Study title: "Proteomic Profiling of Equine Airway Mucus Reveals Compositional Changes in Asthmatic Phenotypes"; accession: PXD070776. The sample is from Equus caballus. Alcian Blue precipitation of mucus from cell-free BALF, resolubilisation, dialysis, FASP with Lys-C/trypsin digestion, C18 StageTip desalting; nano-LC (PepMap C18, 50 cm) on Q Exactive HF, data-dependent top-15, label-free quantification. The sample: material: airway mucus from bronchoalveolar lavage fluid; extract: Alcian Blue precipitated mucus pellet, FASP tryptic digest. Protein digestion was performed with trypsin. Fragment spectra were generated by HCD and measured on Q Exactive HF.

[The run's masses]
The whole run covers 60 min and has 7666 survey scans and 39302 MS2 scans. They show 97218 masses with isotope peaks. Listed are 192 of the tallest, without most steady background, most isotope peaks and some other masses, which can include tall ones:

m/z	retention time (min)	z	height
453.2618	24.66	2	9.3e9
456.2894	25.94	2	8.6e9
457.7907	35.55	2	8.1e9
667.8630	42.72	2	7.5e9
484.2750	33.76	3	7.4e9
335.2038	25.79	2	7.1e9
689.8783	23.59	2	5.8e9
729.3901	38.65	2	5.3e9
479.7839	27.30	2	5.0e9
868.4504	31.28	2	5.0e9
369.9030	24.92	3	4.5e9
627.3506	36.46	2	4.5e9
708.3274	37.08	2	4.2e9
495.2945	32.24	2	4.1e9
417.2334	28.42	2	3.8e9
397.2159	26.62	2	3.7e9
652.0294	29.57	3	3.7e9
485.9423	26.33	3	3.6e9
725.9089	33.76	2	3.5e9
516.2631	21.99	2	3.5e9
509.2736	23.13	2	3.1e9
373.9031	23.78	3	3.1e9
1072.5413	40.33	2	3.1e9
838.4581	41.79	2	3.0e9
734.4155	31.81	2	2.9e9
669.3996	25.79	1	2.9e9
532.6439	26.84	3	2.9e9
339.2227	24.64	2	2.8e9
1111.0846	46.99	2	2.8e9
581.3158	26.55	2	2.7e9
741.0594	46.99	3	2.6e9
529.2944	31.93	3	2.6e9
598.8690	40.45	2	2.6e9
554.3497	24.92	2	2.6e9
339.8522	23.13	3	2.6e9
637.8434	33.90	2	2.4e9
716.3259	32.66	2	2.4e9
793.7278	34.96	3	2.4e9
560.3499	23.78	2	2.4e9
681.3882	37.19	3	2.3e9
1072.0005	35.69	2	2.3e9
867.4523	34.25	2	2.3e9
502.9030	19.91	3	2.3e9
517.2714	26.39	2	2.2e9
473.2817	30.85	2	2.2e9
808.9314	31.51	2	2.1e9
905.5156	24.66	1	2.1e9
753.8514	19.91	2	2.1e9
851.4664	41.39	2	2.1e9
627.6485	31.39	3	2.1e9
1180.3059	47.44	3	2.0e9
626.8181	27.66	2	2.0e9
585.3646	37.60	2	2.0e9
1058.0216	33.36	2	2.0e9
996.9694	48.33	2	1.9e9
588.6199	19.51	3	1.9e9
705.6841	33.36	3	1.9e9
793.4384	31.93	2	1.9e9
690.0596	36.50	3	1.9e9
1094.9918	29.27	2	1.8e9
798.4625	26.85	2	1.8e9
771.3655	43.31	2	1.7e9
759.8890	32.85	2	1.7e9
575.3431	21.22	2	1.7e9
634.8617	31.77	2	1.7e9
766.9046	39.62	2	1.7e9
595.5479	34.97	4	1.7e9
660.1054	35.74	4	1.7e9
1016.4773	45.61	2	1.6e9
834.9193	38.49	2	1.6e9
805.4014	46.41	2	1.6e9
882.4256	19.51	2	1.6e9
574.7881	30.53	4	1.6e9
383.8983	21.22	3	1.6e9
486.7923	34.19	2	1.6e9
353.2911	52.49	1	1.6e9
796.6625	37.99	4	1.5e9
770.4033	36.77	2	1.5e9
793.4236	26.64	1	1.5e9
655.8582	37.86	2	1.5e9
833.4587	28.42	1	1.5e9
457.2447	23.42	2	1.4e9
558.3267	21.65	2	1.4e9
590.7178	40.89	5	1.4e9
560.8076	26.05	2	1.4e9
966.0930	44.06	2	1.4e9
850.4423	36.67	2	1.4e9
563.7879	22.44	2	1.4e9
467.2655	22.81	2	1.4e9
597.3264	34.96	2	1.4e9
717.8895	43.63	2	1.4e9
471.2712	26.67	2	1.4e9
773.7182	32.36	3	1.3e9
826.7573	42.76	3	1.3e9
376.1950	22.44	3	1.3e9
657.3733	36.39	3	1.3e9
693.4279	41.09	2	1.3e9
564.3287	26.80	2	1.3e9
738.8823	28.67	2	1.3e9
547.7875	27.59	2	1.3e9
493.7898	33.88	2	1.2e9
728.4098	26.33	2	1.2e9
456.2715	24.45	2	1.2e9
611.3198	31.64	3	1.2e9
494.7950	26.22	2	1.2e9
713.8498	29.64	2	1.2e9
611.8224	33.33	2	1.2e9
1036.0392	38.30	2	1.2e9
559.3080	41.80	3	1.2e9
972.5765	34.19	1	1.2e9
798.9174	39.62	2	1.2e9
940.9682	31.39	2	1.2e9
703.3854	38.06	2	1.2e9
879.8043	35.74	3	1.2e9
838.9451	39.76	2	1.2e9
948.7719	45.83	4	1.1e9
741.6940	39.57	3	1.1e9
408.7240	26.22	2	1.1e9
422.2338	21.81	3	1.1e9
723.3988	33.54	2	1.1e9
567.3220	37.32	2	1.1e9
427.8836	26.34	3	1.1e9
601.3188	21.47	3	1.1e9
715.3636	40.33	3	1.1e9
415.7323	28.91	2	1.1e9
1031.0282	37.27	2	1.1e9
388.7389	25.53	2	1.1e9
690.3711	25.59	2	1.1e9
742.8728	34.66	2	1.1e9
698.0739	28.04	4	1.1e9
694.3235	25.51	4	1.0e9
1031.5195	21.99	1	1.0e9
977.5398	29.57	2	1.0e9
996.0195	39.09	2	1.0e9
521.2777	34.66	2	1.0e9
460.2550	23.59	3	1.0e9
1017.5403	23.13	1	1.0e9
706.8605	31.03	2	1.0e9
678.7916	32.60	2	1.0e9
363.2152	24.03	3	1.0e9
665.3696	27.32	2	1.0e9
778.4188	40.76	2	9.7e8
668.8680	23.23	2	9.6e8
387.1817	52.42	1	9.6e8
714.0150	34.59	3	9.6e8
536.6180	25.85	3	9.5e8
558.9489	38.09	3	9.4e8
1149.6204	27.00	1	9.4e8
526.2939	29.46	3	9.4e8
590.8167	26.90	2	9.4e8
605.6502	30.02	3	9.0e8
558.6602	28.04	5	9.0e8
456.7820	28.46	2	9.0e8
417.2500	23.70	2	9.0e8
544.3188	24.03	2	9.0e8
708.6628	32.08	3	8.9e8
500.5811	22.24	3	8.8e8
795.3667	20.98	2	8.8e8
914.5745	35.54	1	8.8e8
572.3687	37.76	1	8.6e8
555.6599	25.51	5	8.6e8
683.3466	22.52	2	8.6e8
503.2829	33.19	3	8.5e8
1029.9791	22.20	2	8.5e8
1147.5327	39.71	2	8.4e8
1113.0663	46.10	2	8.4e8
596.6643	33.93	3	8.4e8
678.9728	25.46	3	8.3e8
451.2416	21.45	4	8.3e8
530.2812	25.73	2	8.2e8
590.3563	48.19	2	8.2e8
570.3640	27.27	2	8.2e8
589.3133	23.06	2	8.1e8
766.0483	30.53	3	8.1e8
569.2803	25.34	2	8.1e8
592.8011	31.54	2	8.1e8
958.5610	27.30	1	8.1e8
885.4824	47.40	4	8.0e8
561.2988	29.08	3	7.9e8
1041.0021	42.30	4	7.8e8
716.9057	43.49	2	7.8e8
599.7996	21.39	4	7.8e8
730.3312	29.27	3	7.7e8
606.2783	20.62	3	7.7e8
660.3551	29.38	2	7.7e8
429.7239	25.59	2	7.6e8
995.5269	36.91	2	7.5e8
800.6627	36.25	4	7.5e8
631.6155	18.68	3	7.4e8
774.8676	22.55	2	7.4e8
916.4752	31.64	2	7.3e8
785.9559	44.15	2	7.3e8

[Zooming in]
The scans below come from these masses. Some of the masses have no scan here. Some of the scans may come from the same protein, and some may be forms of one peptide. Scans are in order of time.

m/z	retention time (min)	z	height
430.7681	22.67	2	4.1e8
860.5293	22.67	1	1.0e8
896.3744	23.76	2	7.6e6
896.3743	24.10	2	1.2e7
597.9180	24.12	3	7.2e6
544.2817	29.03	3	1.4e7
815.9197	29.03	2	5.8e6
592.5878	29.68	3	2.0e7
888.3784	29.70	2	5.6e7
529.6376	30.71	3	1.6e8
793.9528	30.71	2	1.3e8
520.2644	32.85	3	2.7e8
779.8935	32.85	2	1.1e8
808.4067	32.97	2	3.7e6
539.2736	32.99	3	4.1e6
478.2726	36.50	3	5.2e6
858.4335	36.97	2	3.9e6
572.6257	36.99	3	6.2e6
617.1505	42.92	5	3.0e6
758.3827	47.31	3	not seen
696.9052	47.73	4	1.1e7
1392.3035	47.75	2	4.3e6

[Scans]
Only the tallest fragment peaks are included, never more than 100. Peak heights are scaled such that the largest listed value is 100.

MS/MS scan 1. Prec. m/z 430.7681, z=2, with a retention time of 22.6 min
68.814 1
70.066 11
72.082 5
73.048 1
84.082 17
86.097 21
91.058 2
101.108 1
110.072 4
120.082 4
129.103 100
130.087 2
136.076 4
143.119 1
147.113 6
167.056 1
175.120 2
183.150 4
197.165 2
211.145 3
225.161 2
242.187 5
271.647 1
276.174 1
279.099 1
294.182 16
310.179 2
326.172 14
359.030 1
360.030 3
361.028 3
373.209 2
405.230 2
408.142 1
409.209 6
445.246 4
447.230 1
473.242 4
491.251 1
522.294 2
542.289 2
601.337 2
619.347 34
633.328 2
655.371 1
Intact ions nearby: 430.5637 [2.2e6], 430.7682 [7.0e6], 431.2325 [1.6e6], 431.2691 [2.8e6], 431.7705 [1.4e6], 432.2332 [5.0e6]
Best candidate: LKPLDFK
Reliability: high
Assigned peaks:
| m/z | ion |
|---|---|
| 70.07 | Imm-P |
| 84.08 | Imm-K-NH3 |
| 86.10 | Imm-L/I |
| 101.11 | Imm-K |
| 120.08 | Imm-F |
| 129.10 | y1-H2O |
| 130.09 | y1-NH3 |
| 147.11 | y1 |
| 225.16 | b2-NH3 |
| 242.19 | b2 |
| 276.17 | y2-H2O |
| 294.18 | y2 |
| 310.18 | y5++ |
| 326.17 | int. PLD |
| 409.21 | y3 |
| 473.24 | int. PLDF |
| 522.29 | y4 |
| 601.34 | y5-H2O |
| 619.35 | y5 |

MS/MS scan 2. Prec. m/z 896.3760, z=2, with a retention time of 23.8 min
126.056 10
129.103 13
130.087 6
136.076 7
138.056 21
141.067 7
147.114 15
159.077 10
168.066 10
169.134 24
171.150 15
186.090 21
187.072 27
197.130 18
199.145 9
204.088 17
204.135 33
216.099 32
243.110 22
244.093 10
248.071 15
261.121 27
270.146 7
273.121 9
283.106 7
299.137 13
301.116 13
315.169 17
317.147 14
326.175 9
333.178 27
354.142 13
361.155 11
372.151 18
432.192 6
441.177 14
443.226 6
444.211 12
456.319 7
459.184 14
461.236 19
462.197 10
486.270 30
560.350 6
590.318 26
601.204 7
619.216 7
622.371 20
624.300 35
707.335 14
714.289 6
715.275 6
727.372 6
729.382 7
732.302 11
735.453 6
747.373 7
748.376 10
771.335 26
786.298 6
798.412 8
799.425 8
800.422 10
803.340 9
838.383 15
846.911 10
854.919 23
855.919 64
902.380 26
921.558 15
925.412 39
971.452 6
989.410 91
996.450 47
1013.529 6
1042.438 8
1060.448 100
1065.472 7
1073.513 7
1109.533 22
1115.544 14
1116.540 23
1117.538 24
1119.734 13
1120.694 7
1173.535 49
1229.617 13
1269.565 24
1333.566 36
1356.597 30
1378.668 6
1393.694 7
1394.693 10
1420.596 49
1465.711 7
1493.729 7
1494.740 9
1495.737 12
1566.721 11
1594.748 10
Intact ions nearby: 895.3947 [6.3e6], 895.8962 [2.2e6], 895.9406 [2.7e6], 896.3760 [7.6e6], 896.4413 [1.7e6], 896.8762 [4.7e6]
Best candidate: ADGQSC(cam)LASMM(ox)YQEGK
Reliability: fairly high
Other possibilities: ADGQSC(cam)LASM(ox)MYQEGK (very low)
Assigned peaks (first sequence):
| m/z | ion |
|---|---|
| 129.10 | y1-H2O |
| 130.09 | y1-NH3 |
| 136.08 | Imm-Y |
| 147.11 | y1 |
| 159.08 | a2 |
| 186.09 | int. GQ |
| 187.07 | b2 |
| 204.14 | y2 |
| 216.10 | a3 |
| 244.09 | b3 |
| 248.07 | int. SC(cam) |
| 273.12 | int. GQS |
| 301.12 | int. DGQ |
| 315.17 | y3-H2O |
| 333.18 | y3 |
| 354.14 | b4-H2O |
| 361.16 | int. SC(cam)L |
| 372.15 | b4 |
| 432.19 | int. SC(cam)LA |
| 441.18 | b5-H2O |
| 443.23 | y4-H2O |
| 444.21 | y4-NH3 |
| 459.18 | b5 |
| 461.24 | y4 |
| 601.20 | b6-H2O |
| 619.22 | b6 |
| 624.30 | y5 |
| 707.34 | y6-CH4SO |
| 714.29 | b7-H2O |
| 715.28 | b7-NH3 |
| 732.30 | b7 |
| 771.34 | y6 |
| 803.34 | b8 |
| 838.38 | y7-CH4SO |
| 902.38 | y7 |
| 925.41 | y8-CH4SO |
| 989.41 | y8 |
| 996.45 | y9-CH4SO |
| 1042.44 | y9-H2O |
| 1060.45 | y9 |
| 1109.53 | y10-CH4SO |
| 1173.54 | y10 |
| 1269.57 | y11-CH4SO |
| 1333.57 | y11 |
| 1356.60 | y12-CH4SO |
| 1420.60 | y12 |

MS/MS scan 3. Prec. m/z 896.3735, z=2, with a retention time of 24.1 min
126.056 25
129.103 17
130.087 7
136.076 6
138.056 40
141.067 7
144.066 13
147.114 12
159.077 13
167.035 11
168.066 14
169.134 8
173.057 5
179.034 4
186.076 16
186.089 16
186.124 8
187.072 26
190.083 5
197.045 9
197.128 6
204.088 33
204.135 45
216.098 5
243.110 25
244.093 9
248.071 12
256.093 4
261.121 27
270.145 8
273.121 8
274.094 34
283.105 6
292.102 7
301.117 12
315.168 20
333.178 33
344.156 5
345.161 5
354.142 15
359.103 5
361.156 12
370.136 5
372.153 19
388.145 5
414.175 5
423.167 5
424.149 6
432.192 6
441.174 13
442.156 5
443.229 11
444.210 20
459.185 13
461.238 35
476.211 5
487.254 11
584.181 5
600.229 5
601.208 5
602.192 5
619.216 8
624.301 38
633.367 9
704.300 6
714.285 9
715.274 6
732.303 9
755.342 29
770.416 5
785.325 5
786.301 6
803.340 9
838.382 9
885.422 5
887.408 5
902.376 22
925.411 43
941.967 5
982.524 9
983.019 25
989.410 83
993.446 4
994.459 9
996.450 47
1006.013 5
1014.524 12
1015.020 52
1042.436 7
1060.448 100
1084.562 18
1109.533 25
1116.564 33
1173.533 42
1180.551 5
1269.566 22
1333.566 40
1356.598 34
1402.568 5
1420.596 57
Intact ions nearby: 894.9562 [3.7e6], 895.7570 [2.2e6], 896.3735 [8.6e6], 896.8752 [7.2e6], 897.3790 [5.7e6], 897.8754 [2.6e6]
Same precursor as scan 2 and at about the same time. A modification may sit on another residue here, which would move the fragments between the two sites. Recurring here: scan 2's y4, y5, y7, y8, y9, y10, y11 and y12.
Best candidate: ADGQSC(cam)LASM(ox)MYQEGK
Reliability: high
Assigned peaks:
| m/z | ion |
|---|---|
| 129.10 | y1-H2O |
| 130.09 | y1-NH3 |
| 136.08 | Imm-Y |
| 147.11 | y1 |
| 159.08 | a2 |
| 173.06 | int. DG |
| 186.09 | int. GQ |
| 186.12 | y2-H2O |
| 187.07 | b2 |
| 204.14 | y2 |
| 216.10 | a3 |
| 244.09 | b3 |
| 248.07 | int. SC(cam) |
| 273.12 | int. GQS |
| 301.12 | int. DGQ |
| 315.17 | y3-H2O |
| 333.18 | y3 |
| 344.16 | a4 |
| 345.16 | int. C(cam)LA |
| 354.14 | b4-H2O |
| 361.16 | int. SC(cam)L |
| 372.15 | b4 |
| 388.15 | int. DGQS |
| 432.19 | int. SC(cam)LA |
| 441.17 | b5-H2O |
| 442.16 | b5-NH3 |
| 443.23 | y4-H2O |
| 444.21 | y4-NH3 |
| 459.19 | b5 |
| 461.24 | y4 |
| 601.21 | b6-H2O |
| 602.19 | b6-NH3 |
| 619.22 | b6 |
| 624.30 | y5 |
| 714.29 | b7-H2O |
| 715.27 | b7-NH3 |
| 732.30 | b7 |
| 755.34 | y6 |
| 785.33 | b8-H2O |
| 803.34 | b8 |
| 838.38 | y7-CH4SO |
| 902.38 | y7 |
| 925.41 | y8-CH4SO |
| 989.41 | y8 |
| 996.45 | y9-CH4SO |
| 1042.44 | y9-H2O |
| 1060.45 | y9 |
| 1109.53 | y10-CH4SO |
| 1173.53 | y10 |
| 1269.57 | y11-CH4SO |
| 1333.57 | y11 |
| 1356.60 | y12-CH4SO |
| 1420.60 | y12 |

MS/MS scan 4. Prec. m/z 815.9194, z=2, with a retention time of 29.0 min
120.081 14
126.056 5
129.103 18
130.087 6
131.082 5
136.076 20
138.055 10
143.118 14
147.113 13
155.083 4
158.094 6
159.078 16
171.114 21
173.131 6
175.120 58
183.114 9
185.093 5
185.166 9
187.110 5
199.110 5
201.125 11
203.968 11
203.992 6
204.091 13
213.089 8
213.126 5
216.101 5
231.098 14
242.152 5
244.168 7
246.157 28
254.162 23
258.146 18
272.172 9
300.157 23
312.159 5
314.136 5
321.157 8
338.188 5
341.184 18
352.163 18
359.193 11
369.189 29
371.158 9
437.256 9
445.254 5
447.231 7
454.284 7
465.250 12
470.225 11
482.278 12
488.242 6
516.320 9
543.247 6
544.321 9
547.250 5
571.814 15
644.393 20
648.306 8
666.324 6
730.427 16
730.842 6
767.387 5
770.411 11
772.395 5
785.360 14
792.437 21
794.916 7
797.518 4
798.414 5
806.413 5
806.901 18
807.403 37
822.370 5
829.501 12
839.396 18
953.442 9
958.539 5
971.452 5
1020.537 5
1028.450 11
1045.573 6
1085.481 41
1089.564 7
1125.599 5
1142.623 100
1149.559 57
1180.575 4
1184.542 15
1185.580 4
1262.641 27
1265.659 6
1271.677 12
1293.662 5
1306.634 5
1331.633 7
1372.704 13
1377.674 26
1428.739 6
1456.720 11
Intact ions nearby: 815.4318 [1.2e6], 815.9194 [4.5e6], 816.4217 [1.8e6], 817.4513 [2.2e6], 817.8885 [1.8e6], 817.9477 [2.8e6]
Best candidate: PRDIPVNPMC(cam)IYR
Reliability: high
Assigned peaks:
| m/z | ion |
|---|---|
| 136.08 | Imm-Y |
| 158.09 | y1-NH3 |
| 175.12 | y1 |
| 254.16 | b2 |
| 321.16 | y2-NH3 |
| 338.19 | y2 |
| 352.16 | b3-NH3 |
| 369.19 | b3 |
| 445.25 | b8++ |
| 465.25 | b4-NH3 |
| 482.28 | b4 |
| 767.39 | y12++ |
| 792.44 | b7 |
| 806.90 | precursor-H2O++ |
| 807.40 | precursor-NH3++ |
| 822.37 | y6-NH3 |
| 839.40 | y6 |
| 953.44 | y7 |
| 1020.54 | b9 |
| 1149.56 | y9 |
| 1180.58 | b10 |
| 1262.64 | y10 |
| 1265.66 | a11 |
| 1293.66 | b11 |
| 1377.67 | y11 |
| 1456.72 | b12 |

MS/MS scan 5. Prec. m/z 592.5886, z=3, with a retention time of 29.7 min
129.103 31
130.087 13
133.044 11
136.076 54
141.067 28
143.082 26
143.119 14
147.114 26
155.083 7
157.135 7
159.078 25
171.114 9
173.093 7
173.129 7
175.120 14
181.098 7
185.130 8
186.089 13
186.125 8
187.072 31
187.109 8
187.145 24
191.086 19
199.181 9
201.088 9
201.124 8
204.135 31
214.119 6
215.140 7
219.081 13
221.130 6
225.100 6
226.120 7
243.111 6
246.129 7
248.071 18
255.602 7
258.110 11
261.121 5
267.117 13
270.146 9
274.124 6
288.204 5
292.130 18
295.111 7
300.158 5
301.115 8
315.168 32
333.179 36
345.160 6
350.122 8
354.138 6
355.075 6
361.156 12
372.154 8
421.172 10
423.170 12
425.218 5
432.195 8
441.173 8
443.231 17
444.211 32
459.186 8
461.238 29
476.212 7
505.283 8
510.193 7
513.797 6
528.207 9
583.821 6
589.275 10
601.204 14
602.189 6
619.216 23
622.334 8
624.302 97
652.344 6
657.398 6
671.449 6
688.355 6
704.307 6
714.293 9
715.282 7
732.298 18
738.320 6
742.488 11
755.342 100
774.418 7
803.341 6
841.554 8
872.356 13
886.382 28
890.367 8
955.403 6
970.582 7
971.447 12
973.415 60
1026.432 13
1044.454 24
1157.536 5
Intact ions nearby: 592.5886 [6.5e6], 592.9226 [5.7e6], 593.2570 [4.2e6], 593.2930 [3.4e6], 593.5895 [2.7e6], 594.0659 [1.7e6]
Relative to scan 3, the neutral mass is about 15.99 Da lighter. The peaks in common include scan 3's b7, b8, y1, y2, y3, y4, y5 and y6. Moved by the same mass: scan 3's y7 to 886.38, y8 to 973.42, y9 to 1044.45, y10 to 1157.54.
Best candidate: ADGQSC(cam)LASMMYQEGK
Reliability: high
Assigned peaks:
| m/z | ion |
|---|---|
| 129.10 | y1-H2O |
| 130.09 | y1-NH3 |
| 133.04 | Imm-C(cam) |
| 136.08 | Imm-Y |
| 147.11 | y1 |
| 157.14 | int. LA-CO |
| 159.08 | a2 |
| 185.13 | int. LA |
| 186.09 | int. GQ |
| 186.13 | y2-H2O |
| 187.07 | b2 |
| 187.11 | y2-NH3 |
| 191.09 | int. SM-CO |
| 204.14 | y2 |
| 219.08 | int. SM |
| 246.13 | int. C(cam)L-CO |
| 248.07 | int. SC(cam) |
| 258.11 | int. QE |
| 267.12 | int. MY-CO |
| 274.12 | int. C(cam)L |
| 292.13 | int. YQ |
| 295.11 | int. MY |
| 301.12 | int. DGQ |
| 315.17 | y3-H2O |
| 333.18 | y3 |
| 345.16 | int. C(cam)LA |
| 350.12 | int. SMM |
| 361.16 | int. SC(cam)L |
| 372.15 | b4 |
| 421.17 | int. YQE |
| 423.17 | int. MYQ |
| 432.20 | int. SC(cam)LA |
| 441.17 | b5-H2O |
| 443.23 | y4-H2O |
| 444.21 | y4-NH3 |
| 459.19 | b5 |
| 461.24 | y4 |
| 601.20 | b6-H2O |
| 602.19 | b6-NH3 |
| 619.22 | b6 |
| 624.30 | y5 |
| 704.31 | a7 |
| 714.29 | b7-H2O |
| 715.28 | b7-NH3 |
| 732.30 | b7 |
| 738.32 | y6-NH3 |
| 755.34 | y6 |
| 803.34 | b8 |
| 872.36 | b9-H2O |
| 886.38 | y7 |
| 890.37 | b9 |
| 955.40 | y8-H2O |
| 973.42 | y8 |
| 1044.45 | y9 |
| 1157.54 | y10 |

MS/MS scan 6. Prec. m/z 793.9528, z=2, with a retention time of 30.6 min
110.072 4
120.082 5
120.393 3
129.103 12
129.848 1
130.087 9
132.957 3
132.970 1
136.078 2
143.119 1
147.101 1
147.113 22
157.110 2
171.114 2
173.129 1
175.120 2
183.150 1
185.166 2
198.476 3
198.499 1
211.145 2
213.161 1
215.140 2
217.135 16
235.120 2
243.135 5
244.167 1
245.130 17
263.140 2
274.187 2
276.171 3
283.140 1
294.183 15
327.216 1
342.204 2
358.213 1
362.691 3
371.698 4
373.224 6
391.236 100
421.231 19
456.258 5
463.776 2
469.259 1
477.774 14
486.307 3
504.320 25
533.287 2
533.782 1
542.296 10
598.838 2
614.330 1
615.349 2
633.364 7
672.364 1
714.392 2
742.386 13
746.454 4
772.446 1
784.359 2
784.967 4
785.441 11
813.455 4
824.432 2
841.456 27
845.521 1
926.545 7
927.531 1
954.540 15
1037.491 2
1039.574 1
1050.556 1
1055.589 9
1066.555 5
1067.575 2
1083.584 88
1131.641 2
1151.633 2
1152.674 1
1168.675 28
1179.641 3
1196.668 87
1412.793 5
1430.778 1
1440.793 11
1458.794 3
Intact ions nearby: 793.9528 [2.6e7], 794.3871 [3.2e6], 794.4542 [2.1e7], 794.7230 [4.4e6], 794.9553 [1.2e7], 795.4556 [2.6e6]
Best candidate: RVAEGTQVIELPFK
Reliability: high
Assigned peaks:
| m/z | ion |
|---|---|
| 120.08 | Imm-F |
| 129.10 | y1-H2O |
| 130.09 | y1-NH3 |
| 143.12 | int. VA-CO |
| 147.11 | y1 |
| 171.11 | int. VA |
| 183.15 | int. LP-CO |
| 185.17 | int. VI-CO |
| 211.15 | int. LP |
| 213.16 | int. VI |
| 215.14 | int. IE-CO |
| 217.14 | int. PF-CO |
| 243.14 | int. IE |
| 245.13 | int. PF |
| 276.17 | y2-H2O |
| 294.18 | y2 |
| 327.22 | b3 |
| 342.20 | int. VIE |
| 358.21 | int. LPF |
| 362.69 | b7-H2O++ |
| 371.70 | b7++ |
| 373.22 | y3-H2O |
| 391.24 | y3 |
| 421.23 | b8++ |
| 456.26 | b4 |
| 469.26 | b9-NH3++ |
| 477.77 | b9++ |
| 486.31 | y4-H2O |
| 504.32 | y4 |
| 533.29 | b10-H2O++ |
| 533.78 | b10-NH3++ |
| 542.30 | b10++ |
| 598.84 | b11++ |
| 614.33 | b6 |
| 615.35 | y5-H2O |
| 633.36 | y5 |
| 714.39 | a7 |
| 742.39 | b7 |
| 746.45 | y6 |
| 785.44 | precursor-NH3++ |
| 813.46 | a8 |
| 824.43 | b8-NH3 |
| 841.46 | b8 |
| 845.52 | y7 |
| 926.55 | a9 |
| 954.54 | b9 |
| 1055.59 | a10 |
| 1066.56 | b10-NH3 |
| 1083.58 | b10 |
| 1131.64 | y10 |
| 1168.68 | a11 |
| 1179.64 | b11-NH3 |
| 1196.67 | b11 |
| 1412.79 | y13-H2O |
| 1440.79 | b13 |

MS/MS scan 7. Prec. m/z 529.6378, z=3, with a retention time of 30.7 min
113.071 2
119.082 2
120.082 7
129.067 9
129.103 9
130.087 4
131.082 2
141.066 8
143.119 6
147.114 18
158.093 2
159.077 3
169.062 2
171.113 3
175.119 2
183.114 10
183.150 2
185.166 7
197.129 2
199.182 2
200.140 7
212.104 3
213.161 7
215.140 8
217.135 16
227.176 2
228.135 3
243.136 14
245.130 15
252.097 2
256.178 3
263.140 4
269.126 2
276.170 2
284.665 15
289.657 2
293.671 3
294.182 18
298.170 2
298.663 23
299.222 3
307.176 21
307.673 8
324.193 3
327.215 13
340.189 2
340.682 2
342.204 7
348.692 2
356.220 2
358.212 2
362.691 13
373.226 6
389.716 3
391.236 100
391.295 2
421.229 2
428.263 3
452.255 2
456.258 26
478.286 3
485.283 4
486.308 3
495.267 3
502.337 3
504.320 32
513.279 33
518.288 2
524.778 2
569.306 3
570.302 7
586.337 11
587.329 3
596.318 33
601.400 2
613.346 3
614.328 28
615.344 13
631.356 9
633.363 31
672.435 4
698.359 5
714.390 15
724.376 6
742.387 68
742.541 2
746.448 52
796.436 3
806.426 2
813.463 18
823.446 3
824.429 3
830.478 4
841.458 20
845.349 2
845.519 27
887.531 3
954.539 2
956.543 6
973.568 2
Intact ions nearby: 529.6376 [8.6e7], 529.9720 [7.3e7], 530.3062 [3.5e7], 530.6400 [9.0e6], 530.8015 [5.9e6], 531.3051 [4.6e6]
Same neutral mass as scan 6, in a different charge state and at about the same time. Recurring here: scan 6's b9, y1, y2, y3, y4, y5, y6 and y7.
Best candidate: RVAEGTQVIELPFK
Reliability: high
Assigned peaks:
| m/z | ion |
|---|---|
| 120.08 | Imm-F |
| 129.10 | y1-H2O |
| 130.09 | y1-NH3 |
| 131.08 | int. GT-CO |
| 141.07 | int. GT-H2O |
| 143.12 | int. VA-CO |
| 147.11 | y1 |
| 159.08 | int. GT |
| 171.11 | int. VA |
| 185.17 | int. VI-CO |
| 200.14 | int. QV-CO |
| 213.16 | int. VI |
| 215.14 | int. IE-CO |
| 217.14 | int. PF-CO |
| 228.14 | int. QV |
| 243.14 | int. IE |
| 245.13 | int. PF |
| 256.18 | b2 |
| 276.17 | y2-H2O |
| 294.18 | y2 |
| 298.66 | b6-H2O++ |
| 299.22 | a3 |
| 324.19 | int. VIE-H2O |
| 327.22 | b3 |
| 340.19 | int. ELP |
| 342.20 | int. VIE |
| 356.22 | int. IEL |
| 358.21 | int. LPF |
| 362.69 | b7-H2O++ |
| 373.23 | y3-H2O |
| 391.24 | y3 |
| 421.23 | b8++ |
| 428.26 | a4 |
| 456.26 | b4 |
| 478.29 | y8-H2O++ |
| 485.28 | a5 |
| 486.31 | y4-H2O |
| 495.27 | b5-H2O |
| 504.32 | y4 |
| 513.28 | b5 |
| 586.34 | a6 |
| 596.32 | b6-H2O |
| 614.33 | b6 |
| 633.36 | y5 |
| 714.39 | a7 |
| 724.38 | b7-H2O |
| 742.39 | b7 |
| 746.45 | y6 |
| 813.46 | a8 |
| 823.45 | b8-H2O |
| 824.43 | b8-NH3 |
| 841.46 | b8 |
| 845.52 | y7 |
| 954.54 | b9 |
| 956.54 | y8-NH3 |
| 973.57 | y8 |

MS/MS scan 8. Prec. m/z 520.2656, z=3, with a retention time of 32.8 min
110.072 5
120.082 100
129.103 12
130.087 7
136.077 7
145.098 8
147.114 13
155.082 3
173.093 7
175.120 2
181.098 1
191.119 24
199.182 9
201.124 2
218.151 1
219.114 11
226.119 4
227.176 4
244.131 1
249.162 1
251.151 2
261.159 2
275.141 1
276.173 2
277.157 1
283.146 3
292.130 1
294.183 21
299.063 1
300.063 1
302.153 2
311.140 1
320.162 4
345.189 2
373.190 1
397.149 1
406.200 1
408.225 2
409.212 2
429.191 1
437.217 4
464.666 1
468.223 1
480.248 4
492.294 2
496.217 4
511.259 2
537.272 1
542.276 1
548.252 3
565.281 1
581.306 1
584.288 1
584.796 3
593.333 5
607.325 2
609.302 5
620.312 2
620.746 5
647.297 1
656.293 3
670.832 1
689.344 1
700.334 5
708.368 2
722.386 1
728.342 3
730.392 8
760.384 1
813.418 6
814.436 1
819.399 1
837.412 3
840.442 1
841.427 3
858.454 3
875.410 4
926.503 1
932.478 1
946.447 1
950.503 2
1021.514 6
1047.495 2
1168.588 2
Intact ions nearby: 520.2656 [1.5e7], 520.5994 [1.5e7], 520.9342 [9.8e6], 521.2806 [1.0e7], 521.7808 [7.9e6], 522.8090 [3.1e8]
Best candidate: FATAFYQHLADFK
Reliability: high
Assigned peaks:
| m/z | ion |
|---|---|
| 110.07 | Imm-H |
| 120.08 | Imm-F |
| 129.10 | y1-H2O |
| 130.09 | y1-NH3 |
| 136.08 | Imm-Y |
| 145.10 | int. AT-CO |
| 147.11 | y1 |
| 155.08 | int. AT-H2O |
| 173.09 | int. AT |
| 191.12 | a2 |
| 219.11 | b2 |
| 226.12 | int. ATA-H2O |
| 244.13 | int. ATA |
| 251.15 | int. HL |
| 276.17 | y2-H2O |
| 277.16 | y2-NH3 |
| 283.15 | int. FY-CO |
| 292.13 | int. YQ |
| 294.18 | y2 |
| 302.15 | b3-H2O |
| 311.14 | int. FY |
| 320.16 | b3 |
| 373.19 | b4-H2O |
| 409.21 | y3 |
| 429.19 | int. YQH |
| 437.22 | int. HLAD |
| 480.25 | y4 |
| 511.26 | y8++ |
| 542.28 | int. YQHL |
| 584.80 | y9++ |
| 593.33 | y5 |
| 620.31 | y10++ |
| 670.83 | y11++ |
| 730.39 | y6 |
| 840.44 | y7-H2O |
| 841.43 | y7-NH3 |
| 858.45 | y7 |
| 1021.51 | y8 |
| 1168.59 | y9 |
Apparently also in the isolation window: HGSDVIIETDFGLR/3 at m/z 520.27, with y1 175.12, b4 397.15, y4 492.29, b5 496.22, y5 607.33, b6 609.30, y6 708.37, b7 722.39, y7 837.41, y8 950.50

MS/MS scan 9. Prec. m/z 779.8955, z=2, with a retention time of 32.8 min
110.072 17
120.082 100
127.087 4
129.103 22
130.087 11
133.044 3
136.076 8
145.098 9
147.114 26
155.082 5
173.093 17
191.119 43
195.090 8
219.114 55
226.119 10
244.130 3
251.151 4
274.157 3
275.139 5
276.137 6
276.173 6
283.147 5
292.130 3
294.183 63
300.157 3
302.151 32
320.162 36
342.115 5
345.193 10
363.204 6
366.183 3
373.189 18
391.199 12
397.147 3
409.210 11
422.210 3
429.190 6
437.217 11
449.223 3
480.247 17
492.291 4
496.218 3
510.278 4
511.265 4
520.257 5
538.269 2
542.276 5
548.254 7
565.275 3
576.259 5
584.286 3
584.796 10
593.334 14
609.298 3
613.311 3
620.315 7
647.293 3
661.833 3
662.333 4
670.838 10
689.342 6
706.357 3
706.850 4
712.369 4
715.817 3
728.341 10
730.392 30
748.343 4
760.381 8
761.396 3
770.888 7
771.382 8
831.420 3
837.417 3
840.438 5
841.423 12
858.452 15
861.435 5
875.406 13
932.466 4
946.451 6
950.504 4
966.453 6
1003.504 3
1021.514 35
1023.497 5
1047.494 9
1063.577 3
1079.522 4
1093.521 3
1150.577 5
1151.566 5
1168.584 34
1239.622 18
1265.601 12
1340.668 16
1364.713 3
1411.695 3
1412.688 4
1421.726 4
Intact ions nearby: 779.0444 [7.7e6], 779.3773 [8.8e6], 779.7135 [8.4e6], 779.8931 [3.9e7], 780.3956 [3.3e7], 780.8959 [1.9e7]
The same neutral mass as scan 8, at another charge and at about the same time. Shared peaks include that scan's y6, y7, y8, y8++, y9, y9++, y10++ and y11++.
Best candidate: FATAFYQHLADFK
Reliability: high
Assigned peaks:
| m/z | ion |
|---|---|
| 110.07 | Imm-H |
| 120.08 | Imm-F |
| 129.10 | y1-H2O |
| 130.09 | y1-NH3 |
| 136.08 | Imm-Y |
| 145.10 | int. AT-CO |
| 147.11 | y1 |
| 155.08 | int. AT-H2O |
| 173.09 | int. AT |
| 191.12 | a2 |
| 219.11 | b2 |
| 226.12 | int. ATA-H2O |
| 244.13 | int. ATA |
| 251.15 | int. HL |
| 276.17 | y2-H2O |
| 292.13 | int. YQ |
| 294.18 | y2 |
| 300.16 | int. LAD |
| 302.15 | b3-H2O |
| 320.16 | b3 |
| 363.20 | a4 |
| 373.19 | b4-H2O |
| 391.20 | b4 |
| 409.21 | y3 |
| 429.19 | int. YQH |
| 437.22 | int. HLAD |
| 480.25 | y4 |
| 511.27 | y8++ |
| 520.26 | b5-H2O |
| 538.27 | b5 |
| 542.28 | int. YQHL |
| 576.26 | int. FYQH |
| 584.80 | y9++ |
| 593.33 | y5 |
| 620.32 | y10++ |
| 661.83 | y11-H2O++ |
| 662.33 | y11-H2O++ iso1 |
| 670.84 | y11++ |
| 706.36 | y12++ |
| 730.39 | y6 |
| 770.89 | precursor-H2O++ |
| 771.38 | precursor-NH3++ |
| 840.44 | y7-H2O |
| 841.42 | y7-NH3 |
| 858.45 | y7 |
| 966.45 | b8 |
| 1003.50 | y8-H2O |
| 1021.51 | y8 |
| 1150.58 | b10 |
| 1151.57 | y9-NH3 |
| 1168.58 | y9 |
| 1239.62 | y10 |
| 1265.60 | b11 |
| 1340.67 | y11 |
| 1411.70 | y12 |
| 1412.69 | y12 iso1 |
Apparently also in the isolation window: HGSDVIIETDFGLR/2 at m/z 779.90, with b2 195.09, b4 397.15, y4 492.29, b5 496.22, b6 609.30, y7 837.42, y8 950.50, y9 1063.58, y12 1364.71, y13 1421.73

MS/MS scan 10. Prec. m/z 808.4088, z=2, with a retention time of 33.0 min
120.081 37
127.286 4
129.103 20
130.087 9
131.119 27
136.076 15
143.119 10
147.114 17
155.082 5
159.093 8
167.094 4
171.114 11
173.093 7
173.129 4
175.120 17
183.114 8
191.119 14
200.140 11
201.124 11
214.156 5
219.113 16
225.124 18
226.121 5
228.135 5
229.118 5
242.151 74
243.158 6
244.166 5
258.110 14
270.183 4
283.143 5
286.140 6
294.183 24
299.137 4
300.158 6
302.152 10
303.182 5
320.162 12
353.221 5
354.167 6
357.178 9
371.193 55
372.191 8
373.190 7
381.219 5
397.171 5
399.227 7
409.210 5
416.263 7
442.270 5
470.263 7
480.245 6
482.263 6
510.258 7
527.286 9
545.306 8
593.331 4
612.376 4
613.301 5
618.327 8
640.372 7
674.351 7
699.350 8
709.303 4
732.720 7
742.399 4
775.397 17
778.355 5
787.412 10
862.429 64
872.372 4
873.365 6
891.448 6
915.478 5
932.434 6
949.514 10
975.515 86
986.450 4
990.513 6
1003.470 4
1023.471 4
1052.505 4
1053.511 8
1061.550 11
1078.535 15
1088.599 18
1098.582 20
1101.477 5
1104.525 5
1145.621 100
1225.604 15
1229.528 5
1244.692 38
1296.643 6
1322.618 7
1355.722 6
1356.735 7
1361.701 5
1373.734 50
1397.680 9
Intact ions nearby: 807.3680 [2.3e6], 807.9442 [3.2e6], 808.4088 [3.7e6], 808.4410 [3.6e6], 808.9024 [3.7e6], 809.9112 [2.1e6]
Relative to scan 9, the neutral mass is about 57.03 Da heavier. Recurring here: that scan's b2, b3, y1, y2, y3, y4 and y5. Shifted by that mass: scan 9's b8 to 1023.47, b11 to 1322.62, y6 to 787.41, y7 to 915.48, y8 to 1078.54.
Best candidate: FATAFYQH(cam)LADFK
Reliability: fairly high
Assigned peaks:
| m/z | ion |
|---|---|
| 120.08 | Imm-F |
| 129.10 | y1-H2O |
| 130.09 | y1-NH3 |
| 136.08 | Imm-Y |
| 147.11 | y1 |
| 191.12 | a2 |
| 219.11 | b2 |
| 294.18 | y2 |
| 300.16 | int. LAD |
| 302.15 | b3-H2O |
| 320.16 | b3 |
| 373.19 | b4-H2O |
| 409.21 | y3 |
| 480.25 | y4 |
| 593.33 | y5 |
| 613.30 | y9++ |
| 699.35 | y11++ |
| 787.41 | y6 |
| 915.48 | y7 |
| 1023.47 | b8 |
| 1078.54 | y8 |
| 1225.60 | y9 |
| 1296.64 | y10 |
| 1322.62 | b11 |
| 1397.68 | y11 |

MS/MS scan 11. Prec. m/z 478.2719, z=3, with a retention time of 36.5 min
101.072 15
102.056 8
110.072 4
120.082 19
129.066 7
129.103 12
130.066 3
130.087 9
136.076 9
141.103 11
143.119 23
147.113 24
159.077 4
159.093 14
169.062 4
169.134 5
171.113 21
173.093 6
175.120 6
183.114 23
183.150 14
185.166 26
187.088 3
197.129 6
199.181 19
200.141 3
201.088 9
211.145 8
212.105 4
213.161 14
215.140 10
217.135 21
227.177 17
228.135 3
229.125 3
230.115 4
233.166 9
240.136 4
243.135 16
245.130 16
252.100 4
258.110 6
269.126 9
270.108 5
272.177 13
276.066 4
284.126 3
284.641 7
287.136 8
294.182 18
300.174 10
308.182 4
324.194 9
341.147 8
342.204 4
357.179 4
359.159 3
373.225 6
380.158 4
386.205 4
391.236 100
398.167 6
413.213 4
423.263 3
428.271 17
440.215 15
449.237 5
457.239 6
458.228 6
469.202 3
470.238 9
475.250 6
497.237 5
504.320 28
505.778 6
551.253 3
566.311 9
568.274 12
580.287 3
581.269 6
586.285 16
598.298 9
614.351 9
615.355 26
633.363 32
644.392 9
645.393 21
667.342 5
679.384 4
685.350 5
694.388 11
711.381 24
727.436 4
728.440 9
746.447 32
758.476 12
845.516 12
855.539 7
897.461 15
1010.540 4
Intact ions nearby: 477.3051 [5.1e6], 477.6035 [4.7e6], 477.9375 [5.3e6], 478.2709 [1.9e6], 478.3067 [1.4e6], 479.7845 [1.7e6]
Best candidate: VAEGTQVIELPFK via the M+2 peak
Reliability: high
Assigned peaks:
| m/z | ion |
|---|---|
| 101.07 | Imm-Q |
| 102.06 | Imm-E |
| 120.08 | Imm-F |
| 129.10 | y1-H2O |
| 130.09 | y1-NH3 |
| 143.12 | a2 |
| 147.11 | y1 |
| 171.11 | b2 |
| 258.11 | int. AEG |
| 269.13 | int. GTQ-H2O |
| 287.14 | int. GTQ |
| 294.18 | y2 |
| 308.18 | y5-H2O++ |
| 324.19 | int. VIE-H2O |
| 342.20 | int. VIE |
| 357.18 | b4 |
| 359.16 | int. AEGT |
| 373.23 | y3-H2O |
| 386.21 | int. GTQV |
| 391.24 | y3 |
| 423.26 | y7++ |
| 440.22 | b5-H2O |
| 458.23 | b5 |
| 504.32 | y4 |
| 568.27 | b6-H2O |
| 586.29 | b6 |
| 615.36 | y5-H2O |
| 633.36 | y5 |
| 667.34 | b7-H2O |
| 685.35 | b7 |
| 728.44 | y6-H2O |
| 746.45 | y6 |
| 845.52 | y7 |

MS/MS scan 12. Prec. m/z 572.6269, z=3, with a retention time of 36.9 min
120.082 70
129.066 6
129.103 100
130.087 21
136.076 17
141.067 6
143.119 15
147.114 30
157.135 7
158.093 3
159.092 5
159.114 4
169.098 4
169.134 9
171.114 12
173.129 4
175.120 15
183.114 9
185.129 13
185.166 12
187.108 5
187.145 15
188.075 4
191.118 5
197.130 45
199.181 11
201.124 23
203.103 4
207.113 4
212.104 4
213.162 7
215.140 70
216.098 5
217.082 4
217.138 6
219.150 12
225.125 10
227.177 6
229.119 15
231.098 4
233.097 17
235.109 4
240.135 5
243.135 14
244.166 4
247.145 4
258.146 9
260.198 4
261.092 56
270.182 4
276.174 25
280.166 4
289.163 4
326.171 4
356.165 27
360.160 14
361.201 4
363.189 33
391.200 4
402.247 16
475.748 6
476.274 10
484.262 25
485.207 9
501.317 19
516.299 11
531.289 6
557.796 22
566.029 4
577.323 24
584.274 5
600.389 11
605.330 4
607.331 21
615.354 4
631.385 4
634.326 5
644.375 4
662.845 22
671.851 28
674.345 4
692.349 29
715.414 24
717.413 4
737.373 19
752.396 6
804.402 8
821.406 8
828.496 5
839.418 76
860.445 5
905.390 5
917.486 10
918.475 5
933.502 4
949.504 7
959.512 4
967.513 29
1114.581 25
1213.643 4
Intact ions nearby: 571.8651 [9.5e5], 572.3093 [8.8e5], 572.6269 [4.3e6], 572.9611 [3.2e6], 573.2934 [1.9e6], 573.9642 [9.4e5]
Best candidate: ELMEVFKFDTISEK
Reliability: high
Assigned peaks:
| m/z | ion |
|---|---|
| 120.08 | Imm-F |
| 129.10 | y1-H2O |
| 130.09 | y1-NH3 |
| 147.11 | y1 |
| 173.13 | int. IS-CO |
| 183.11 | int. IS-H2O |
| 201.12 | int. IS |
| 215.14 | a2 |
| 217.08 | int. DT |
| 219.15 | int. VF-CO |
| 225.13 | b2-H2O |
| 229.12 | int. EV |
| 233.10 | int. ME-CO |
| 243.14 | b2 |
| 247.15 | int. VF |
| 258.15 | y2-H2O |
| 261.09 | int. ME |
| 276.17 | int. FK |
| 289.16 | y5++ |
| 356.17 | b3-H2O |
| 360.16 | int. MEV |
| 363.19 | y3 |
| 391.20 | int. KFD |
| 475.75 | y8-NH3++ |
| 476.27 | y4 |
| 484.26 | y8++ |
| 485.21 | b4-H2O |
| 557.80 | y9++ |
| 577.32 | y5 |
| 584.27 | b5-H2O |
| 607.33 | y10++ |
| 662.85 | y11-H2O++ |
| 671.85 | y11++ |
| 674.35 | y6-H2O |
| 692.35 | y6 |
| 737.37 | y12++ |
| 821.41 | y7-H2O |
| 839.42 | y7 |
| 949.50 | y8-H2O |
| 967.51 | y8 |
| 1114.58 | y9 |
| 1213.64 | y10 |

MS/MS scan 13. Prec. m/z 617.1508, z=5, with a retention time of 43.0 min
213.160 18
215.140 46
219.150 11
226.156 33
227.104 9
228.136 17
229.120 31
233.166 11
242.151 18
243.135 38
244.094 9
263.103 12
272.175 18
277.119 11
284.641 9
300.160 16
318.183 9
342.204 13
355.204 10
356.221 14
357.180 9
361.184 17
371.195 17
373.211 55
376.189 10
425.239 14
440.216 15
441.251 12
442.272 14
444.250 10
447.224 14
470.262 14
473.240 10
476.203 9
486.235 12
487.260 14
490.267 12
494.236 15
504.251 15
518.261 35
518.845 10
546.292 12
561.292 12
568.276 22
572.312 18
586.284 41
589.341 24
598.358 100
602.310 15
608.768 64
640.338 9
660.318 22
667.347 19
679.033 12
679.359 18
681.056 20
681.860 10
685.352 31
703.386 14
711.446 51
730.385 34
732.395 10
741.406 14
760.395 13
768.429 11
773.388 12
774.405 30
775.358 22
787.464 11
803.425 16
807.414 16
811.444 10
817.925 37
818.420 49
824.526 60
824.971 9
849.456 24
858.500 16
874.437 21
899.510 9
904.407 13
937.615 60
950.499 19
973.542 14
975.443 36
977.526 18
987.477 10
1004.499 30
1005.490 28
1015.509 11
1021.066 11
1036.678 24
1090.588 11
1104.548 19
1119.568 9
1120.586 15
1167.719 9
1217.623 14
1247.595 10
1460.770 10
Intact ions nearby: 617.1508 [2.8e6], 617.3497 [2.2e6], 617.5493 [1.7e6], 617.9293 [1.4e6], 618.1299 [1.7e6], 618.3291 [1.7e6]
Best candidate: VAEGTQVIELPFKGDDITMVLILPKPEK via the M+1 peak
Reliability: fairly high
Assigned peaks:
| m/z | ion |
|---|---|
| 242.15 | y4-H2O++ |
| 300.16 | b3 |
| 342.20 | int. VIE |
| 355.20 | y3-H2O |
| 356.22 | y6++ |
| 357.18 | b4 |
| 373.21 | y3 |
| 440.22 | b5-H2O |
| 470.26 | int. QVIE |
| 518.85 | y9++ |
| 568.28 | b6-H2O |
| 586.28 | b6 |
| 598.36 | y5 |
| 667.35 | b7-H2O |
| 681.06 | y18+++ |
| 685.35 | b7 |
| 711.45 | y6 |
| 824.53 | y7 |
| 937.62 | y8 |
| 1021.07 | y18++ |
| 1036.68 | y9 |
| 1120.59 | b11-NH3 |
| 1167.72 | y10 |

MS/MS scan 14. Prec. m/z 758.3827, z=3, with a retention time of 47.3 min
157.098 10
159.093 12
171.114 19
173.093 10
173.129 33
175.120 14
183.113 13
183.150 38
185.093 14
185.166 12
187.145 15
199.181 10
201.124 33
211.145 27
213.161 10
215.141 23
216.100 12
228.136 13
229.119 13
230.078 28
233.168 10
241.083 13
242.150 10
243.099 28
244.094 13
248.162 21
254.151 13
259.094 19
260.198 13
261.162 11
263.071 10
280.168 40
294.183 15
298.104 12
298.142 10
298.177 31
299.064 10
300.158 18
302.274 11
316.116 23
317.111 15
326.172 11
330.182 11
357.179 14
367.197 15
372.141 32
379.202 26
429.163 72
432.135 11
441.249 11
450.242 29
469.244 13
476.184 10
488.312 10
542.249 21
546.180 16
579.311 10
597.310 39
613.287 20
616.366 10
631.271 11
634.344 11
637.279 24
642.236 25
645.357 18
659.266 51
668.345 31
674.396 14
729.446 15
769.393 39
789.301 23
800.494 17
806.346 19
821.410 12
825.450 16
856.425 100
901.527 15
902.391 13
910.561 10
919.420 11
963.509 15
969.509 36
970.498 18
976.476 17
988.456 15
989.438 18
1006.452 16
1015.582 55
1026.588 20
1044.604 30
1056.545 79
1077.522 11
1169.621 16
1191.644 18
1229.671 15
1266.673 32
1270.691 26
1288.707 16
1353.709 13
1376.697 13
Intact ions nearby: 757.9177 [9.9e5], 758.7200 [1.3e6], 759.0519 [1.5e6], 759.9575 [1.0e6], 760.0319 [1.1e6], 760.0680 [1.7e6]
Best candidate: NDSDNIFLSPLSISTAFAMTK via the M+1 peak
Reliability: high
Assigned peaks:
| m/z | ion |
|---|---|
| 230.08 | b2 |
| 248.16 | y2 |
| 280.17 | int. LSP-H2O |
| 298.18 | int. LSP |
| 317.11 | b3 |
| 379.20 | y3 |
| 432.14 | b4 |
| 450.24 | y4 |
| 546.18 | b5 |
| 597.31 | y5 |
| 631.27 | a6 |
| 642.24 | b6-NH3 |
| 659.27 | b6 |
| 668.35 | y6 |
| 769.39 | y7 |
| 789.30 | b7-NH3 |
| 856.43 | y8 |
| 902.39 | b8-NH3 |
| 919.42 | b8 |
| 969.51 | y9 |
| 1006.45 | b9 |
| 1056.55 | y10 |
| 1169.62 | y11 |
| 1266.67 | y12 |
| 1353.71 | y13 |

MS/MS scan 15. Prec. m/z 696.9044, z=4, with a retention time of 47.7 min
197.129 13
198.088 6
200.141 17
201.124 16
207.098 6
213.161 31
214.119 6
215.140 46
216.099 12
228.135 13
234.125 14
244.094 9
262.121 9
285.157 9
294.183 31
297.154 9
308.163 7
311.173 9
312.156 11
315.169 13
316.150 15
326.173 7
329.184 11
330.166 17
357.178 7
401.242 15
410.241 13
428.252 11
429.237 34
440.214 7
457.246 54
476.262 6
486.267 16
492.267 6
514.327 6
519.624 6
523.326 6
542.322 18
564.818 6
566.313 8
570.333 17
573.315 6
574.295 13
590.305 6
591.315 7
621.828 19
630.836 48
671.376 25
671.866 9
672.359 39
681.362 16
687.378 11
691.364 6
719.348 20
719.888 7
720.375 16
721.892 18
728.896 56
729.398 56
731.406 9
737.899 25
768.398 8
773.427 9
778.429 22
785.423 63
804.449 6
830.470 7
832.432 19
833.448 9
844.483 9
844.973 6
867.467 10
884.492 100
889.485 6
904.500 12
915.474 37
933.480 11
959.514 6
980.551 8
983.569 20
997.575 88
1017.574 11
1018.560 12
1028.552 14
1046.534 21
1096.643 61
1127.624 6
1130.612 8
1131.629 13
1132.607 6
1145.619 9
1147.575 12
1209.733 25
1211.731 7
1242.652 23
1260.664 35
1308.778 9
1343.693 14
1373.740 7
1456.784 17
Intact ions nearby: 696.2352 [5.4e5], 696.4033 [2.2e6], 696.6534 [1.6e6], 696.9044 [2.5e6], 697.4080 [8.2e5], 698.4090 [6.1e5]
Best candidate: ITDVIPHGAINELTVLVLVNTIYFK via the M+2 peak
Reliability: high
Assigned peaks:
| m/z | ion |
|---|---|
| 197.13 | b2-H2O |
| 198.09 | int. NT-H2O |
| 200.14 | int. IN-CO |
| 201.12 | int. TV |
| 213.16 | int. VI |
| 214.12 | int. VN |
| 215.14 | b2 |
| 216.10 | int. NT |
| 228.14 | int. IN |
| 244.09 | int. NE |
| 294.18 | y2 |
| 297.15 | int. VNT-H2O |
| 311.17 | int. NTI-H2O |
| 312.16 | b3-H2O |
| 315.17 | int. VNT |
| 316.15 | int. TDV |
| 329.18 | int. NTI |
| 330.17 | b3 |
| 357.18 | int. INE |
| 401.24 | a4 |
| 428.25 | int. LVNT |
| 429.24 | b4 |
| 440.21 | y3-NH3 |
| 457.25 | y3 |
| 476.26 | int. PHGAI |
| 514.33 | a5 |
| 542.32 | b5 |
| 566.31 | b11++ |
| 570.33 | y4 |
| 590.31 | int. PHGAIN |
| 621.83 | b12-H2O++ |
| 630.84 | b12++ |
| 671.38 | y5 |
| 687.38 | b13++ |
| 728.90 | b14-H2O++ |
| 729.40 | b14-NH3++ |
| 737.90 | b14++ |
| 768.40 | y6-NH3 |
| 778.43 | b15-H2O++ |
| 785.42 | y6 |
| 833.45 | b8 |
| 867.47 | y7-NH3 |
| 884.49 | y7 |
| 904.50 | b9 |
| 980.55 | y8-NH3 |
| 997.58 | y8 |
| 1017.57 | b10 |
| 1096.64 | y9 |
| 1131.63 | b11 |
| 1209.73 | y10 |
| 1242.65 | b12-H2O |
| 1260.66 | b12 |
| 1308.78 | y11 |
| 1373.74 | b13 |
| 1456.78 | b14-H2O |

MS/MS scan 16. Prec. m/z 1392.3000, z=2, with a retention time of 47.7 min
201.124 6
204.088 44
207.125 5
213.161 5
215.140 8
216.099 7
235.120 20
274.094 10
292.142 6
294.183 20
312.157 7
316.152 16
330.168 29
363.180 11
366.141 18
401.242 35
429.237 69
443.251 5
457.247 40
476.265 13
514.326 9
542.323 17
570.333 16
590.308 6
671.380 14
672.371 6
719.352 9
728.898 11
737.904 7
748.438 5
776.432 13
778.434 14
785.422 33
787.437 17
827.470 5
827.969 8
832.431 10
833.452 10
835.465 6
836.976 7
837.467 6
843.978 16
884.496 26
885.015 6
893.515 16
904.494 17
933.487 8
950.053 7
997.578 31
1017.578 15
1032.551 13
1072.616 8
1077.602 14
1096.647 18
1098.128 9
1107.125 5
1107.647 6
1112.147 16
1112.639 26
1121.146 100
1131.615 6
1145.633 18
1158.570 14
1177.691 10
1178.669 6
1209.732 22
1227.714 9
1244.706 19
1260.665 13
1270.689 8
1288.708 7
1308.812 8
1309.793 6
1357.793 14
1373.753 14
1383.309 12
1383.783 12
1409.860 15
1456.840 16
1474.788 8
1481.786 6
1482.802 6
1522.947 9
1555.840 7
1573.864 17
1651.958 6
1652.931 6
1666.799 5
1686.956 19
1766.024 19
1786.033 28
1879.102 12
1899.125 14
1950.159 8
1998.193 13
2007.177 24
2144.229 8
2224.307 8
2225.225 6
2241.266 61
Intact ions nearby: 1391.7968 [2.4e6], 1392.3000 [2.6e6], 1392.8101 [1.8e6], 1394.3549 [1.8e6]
Best candidate: ITDVIPHGAINELTVLVLVNTIYFK via the M+1 peak
Reliability: high
Assigned peaks:
| m/z | ion |
|---|---|
| 201.12 | int. TV |
| 207.13 | int. PH-CO |
| 213.16 | int. VI |
| 215.14 | b2 |
| 216.10 | int. NT |
| 235.12 | int. PH |
| 292.14 | int. PHG |
| 294.18 | y2 |
| 312.16 | b3-H2O |
| 316.15 | int. TDV |
| 330.17 | b3 |
| 363.18 | int. PHGA |
| 401.24 | a4 |
| 429.24 | b4 |
| 443.25 | int. ELTV |
| 457.25 | y3 |
| 476.27 | int. PHGAI |
| 514.33 | a5 |
| 542.32 | b5 |
| 570.33 | y4 |
| 590.31 | int. PHGAIN |
| 671.38 | y5 |
| 728.90 | b14-H2O++ |
| 737.90 | b14++ |
| 748.44 | a7 |
| 776.43 | b7 |
| 778.43 | b15-H2O++ |
| 785.42 | y6 |
| 787.44 | b15++ |
| 833.45 | b8 |
| 835.47 | b16-NH3++ |
| 843.98 | b16++ |
| 884.50 | y7 |
| 885.02 | b17-NH3++ |
| 893.52 | b17++ |
| 904.49 | b9 |
| 950.05 | b18++ |
| 997.58 | y8 |
| 1017.58 | b10 |
| 1072.62 | y19++ |
| 1096.65 | y9 |
| 1098.13 | b21-H2O++ |
| 1107.13 | b21++ |
| 1112.15 | y20-H2O++ |
| 1112.64 | y20-NH3++ |
| 1121.15 | y20++ |
| 1131.62 | b11 |
| 1177.69 | y21++ |
| 1209.73 | y10 |
| 1260.67 | b12 |
| 1308.81 | y11 |
| 1373.75 | b13 |
| 1409.86 | y12 |
| 1474.79 | b14 |
| 1522.95 | y13 |
| 1555.84 | b15-H2O |
| 1573.86 | b15 |
| 1651.96 | y14 |
| 1686.96 | b16 |
| 1766.02 | y15 |
| 1786.03 | b17 |
| 1879.10 | y16 |
| 1899.13 | b18 |
| 1950.16 | y17 |
| 1998.19 | b19 |
| 2007.18 | y18 |
| 2144.23 | y19 |
| 2241.27 | y20 |

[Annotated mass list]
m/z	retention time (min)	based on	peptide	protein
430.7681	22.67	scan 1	LKPLDFK	SERPINC1
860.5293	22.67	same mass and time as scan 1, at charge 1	LKPLDFK	SERPINC1
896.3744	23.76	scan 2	ADGQSC(cam)LASMM(ox)YQEGK (site uncertain)	SERPINC1
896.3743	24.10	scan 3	ADGQSC(cam)LASM(ox)MYQEGK	SERPINC1
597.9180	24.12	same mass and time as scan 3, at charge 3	ADGQSC(cam)LASM(ox)MYQEGK	SERPINC1
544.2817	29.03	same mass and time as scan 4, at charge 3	PRDIPVNPMC(cam)IYR	SERPINC1
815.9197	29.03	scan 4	PRDIPVNPMC(cam)IYR	SERPINC1
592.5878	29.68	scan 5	ADGQSC(cam)LASMMYQEGK	SERPINC1
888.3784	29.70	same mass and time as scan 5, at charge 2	ADGQSC(cam)LASMMYQEGK	SERPINC1
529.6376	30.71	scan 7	RVAEGTQVIELPFK	SERPINC1
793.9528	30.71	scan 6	RVAEGTQVIELPFK	SERPINC1
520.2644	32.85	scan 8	FATAFYQHLADFK	SERPINC1
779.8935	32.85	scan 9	FATAFYQHLADFK	SERPINC1
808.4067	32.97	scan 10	FATAFYQH(cam)LADFK	SERPINC1
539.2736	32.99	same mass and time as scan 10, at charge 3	FATAFYQH(cam)LADFK	SERPINC1
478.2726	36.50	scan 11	VAEGTQVIELPFK via the M+2 peak	SERPINC1
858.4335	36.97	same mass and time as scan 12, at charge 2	ELMEVFKFDTISEK	SERPINC1
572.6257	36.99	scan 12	ELMEVFKFDTISEK	SERPINC1
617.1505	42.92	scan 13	VAEGTQVIELPFKGDDITMVLILPKPEK via the M+1 peak	SERPINC1
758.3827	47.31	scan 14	NDSDNIFLSPLSISTAFAMTK via the M+1 peak	SERPINC1
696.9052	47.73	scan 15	ITDVIPHGAINELTVLVLVNTIYFK via the M+2 peak	SERPINC1
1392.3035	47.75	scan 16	ITDVIPHGAINELTVLVLVNTIYFK via the M+1 peak	SERPINC1

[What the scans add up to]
- Scans 1, 2, 3, 4, 5, 6, 7, 8, 9, 10, 11, 12, 13, 14, 15 and 16: 10 peptides of Antithrombin-III (SERPINC1, A0A9L0S3J2). These scans cover residues 106-118, 152-185, 195-208, 264-270, 292-316, 336-351 and 356-384 of its 524 residues.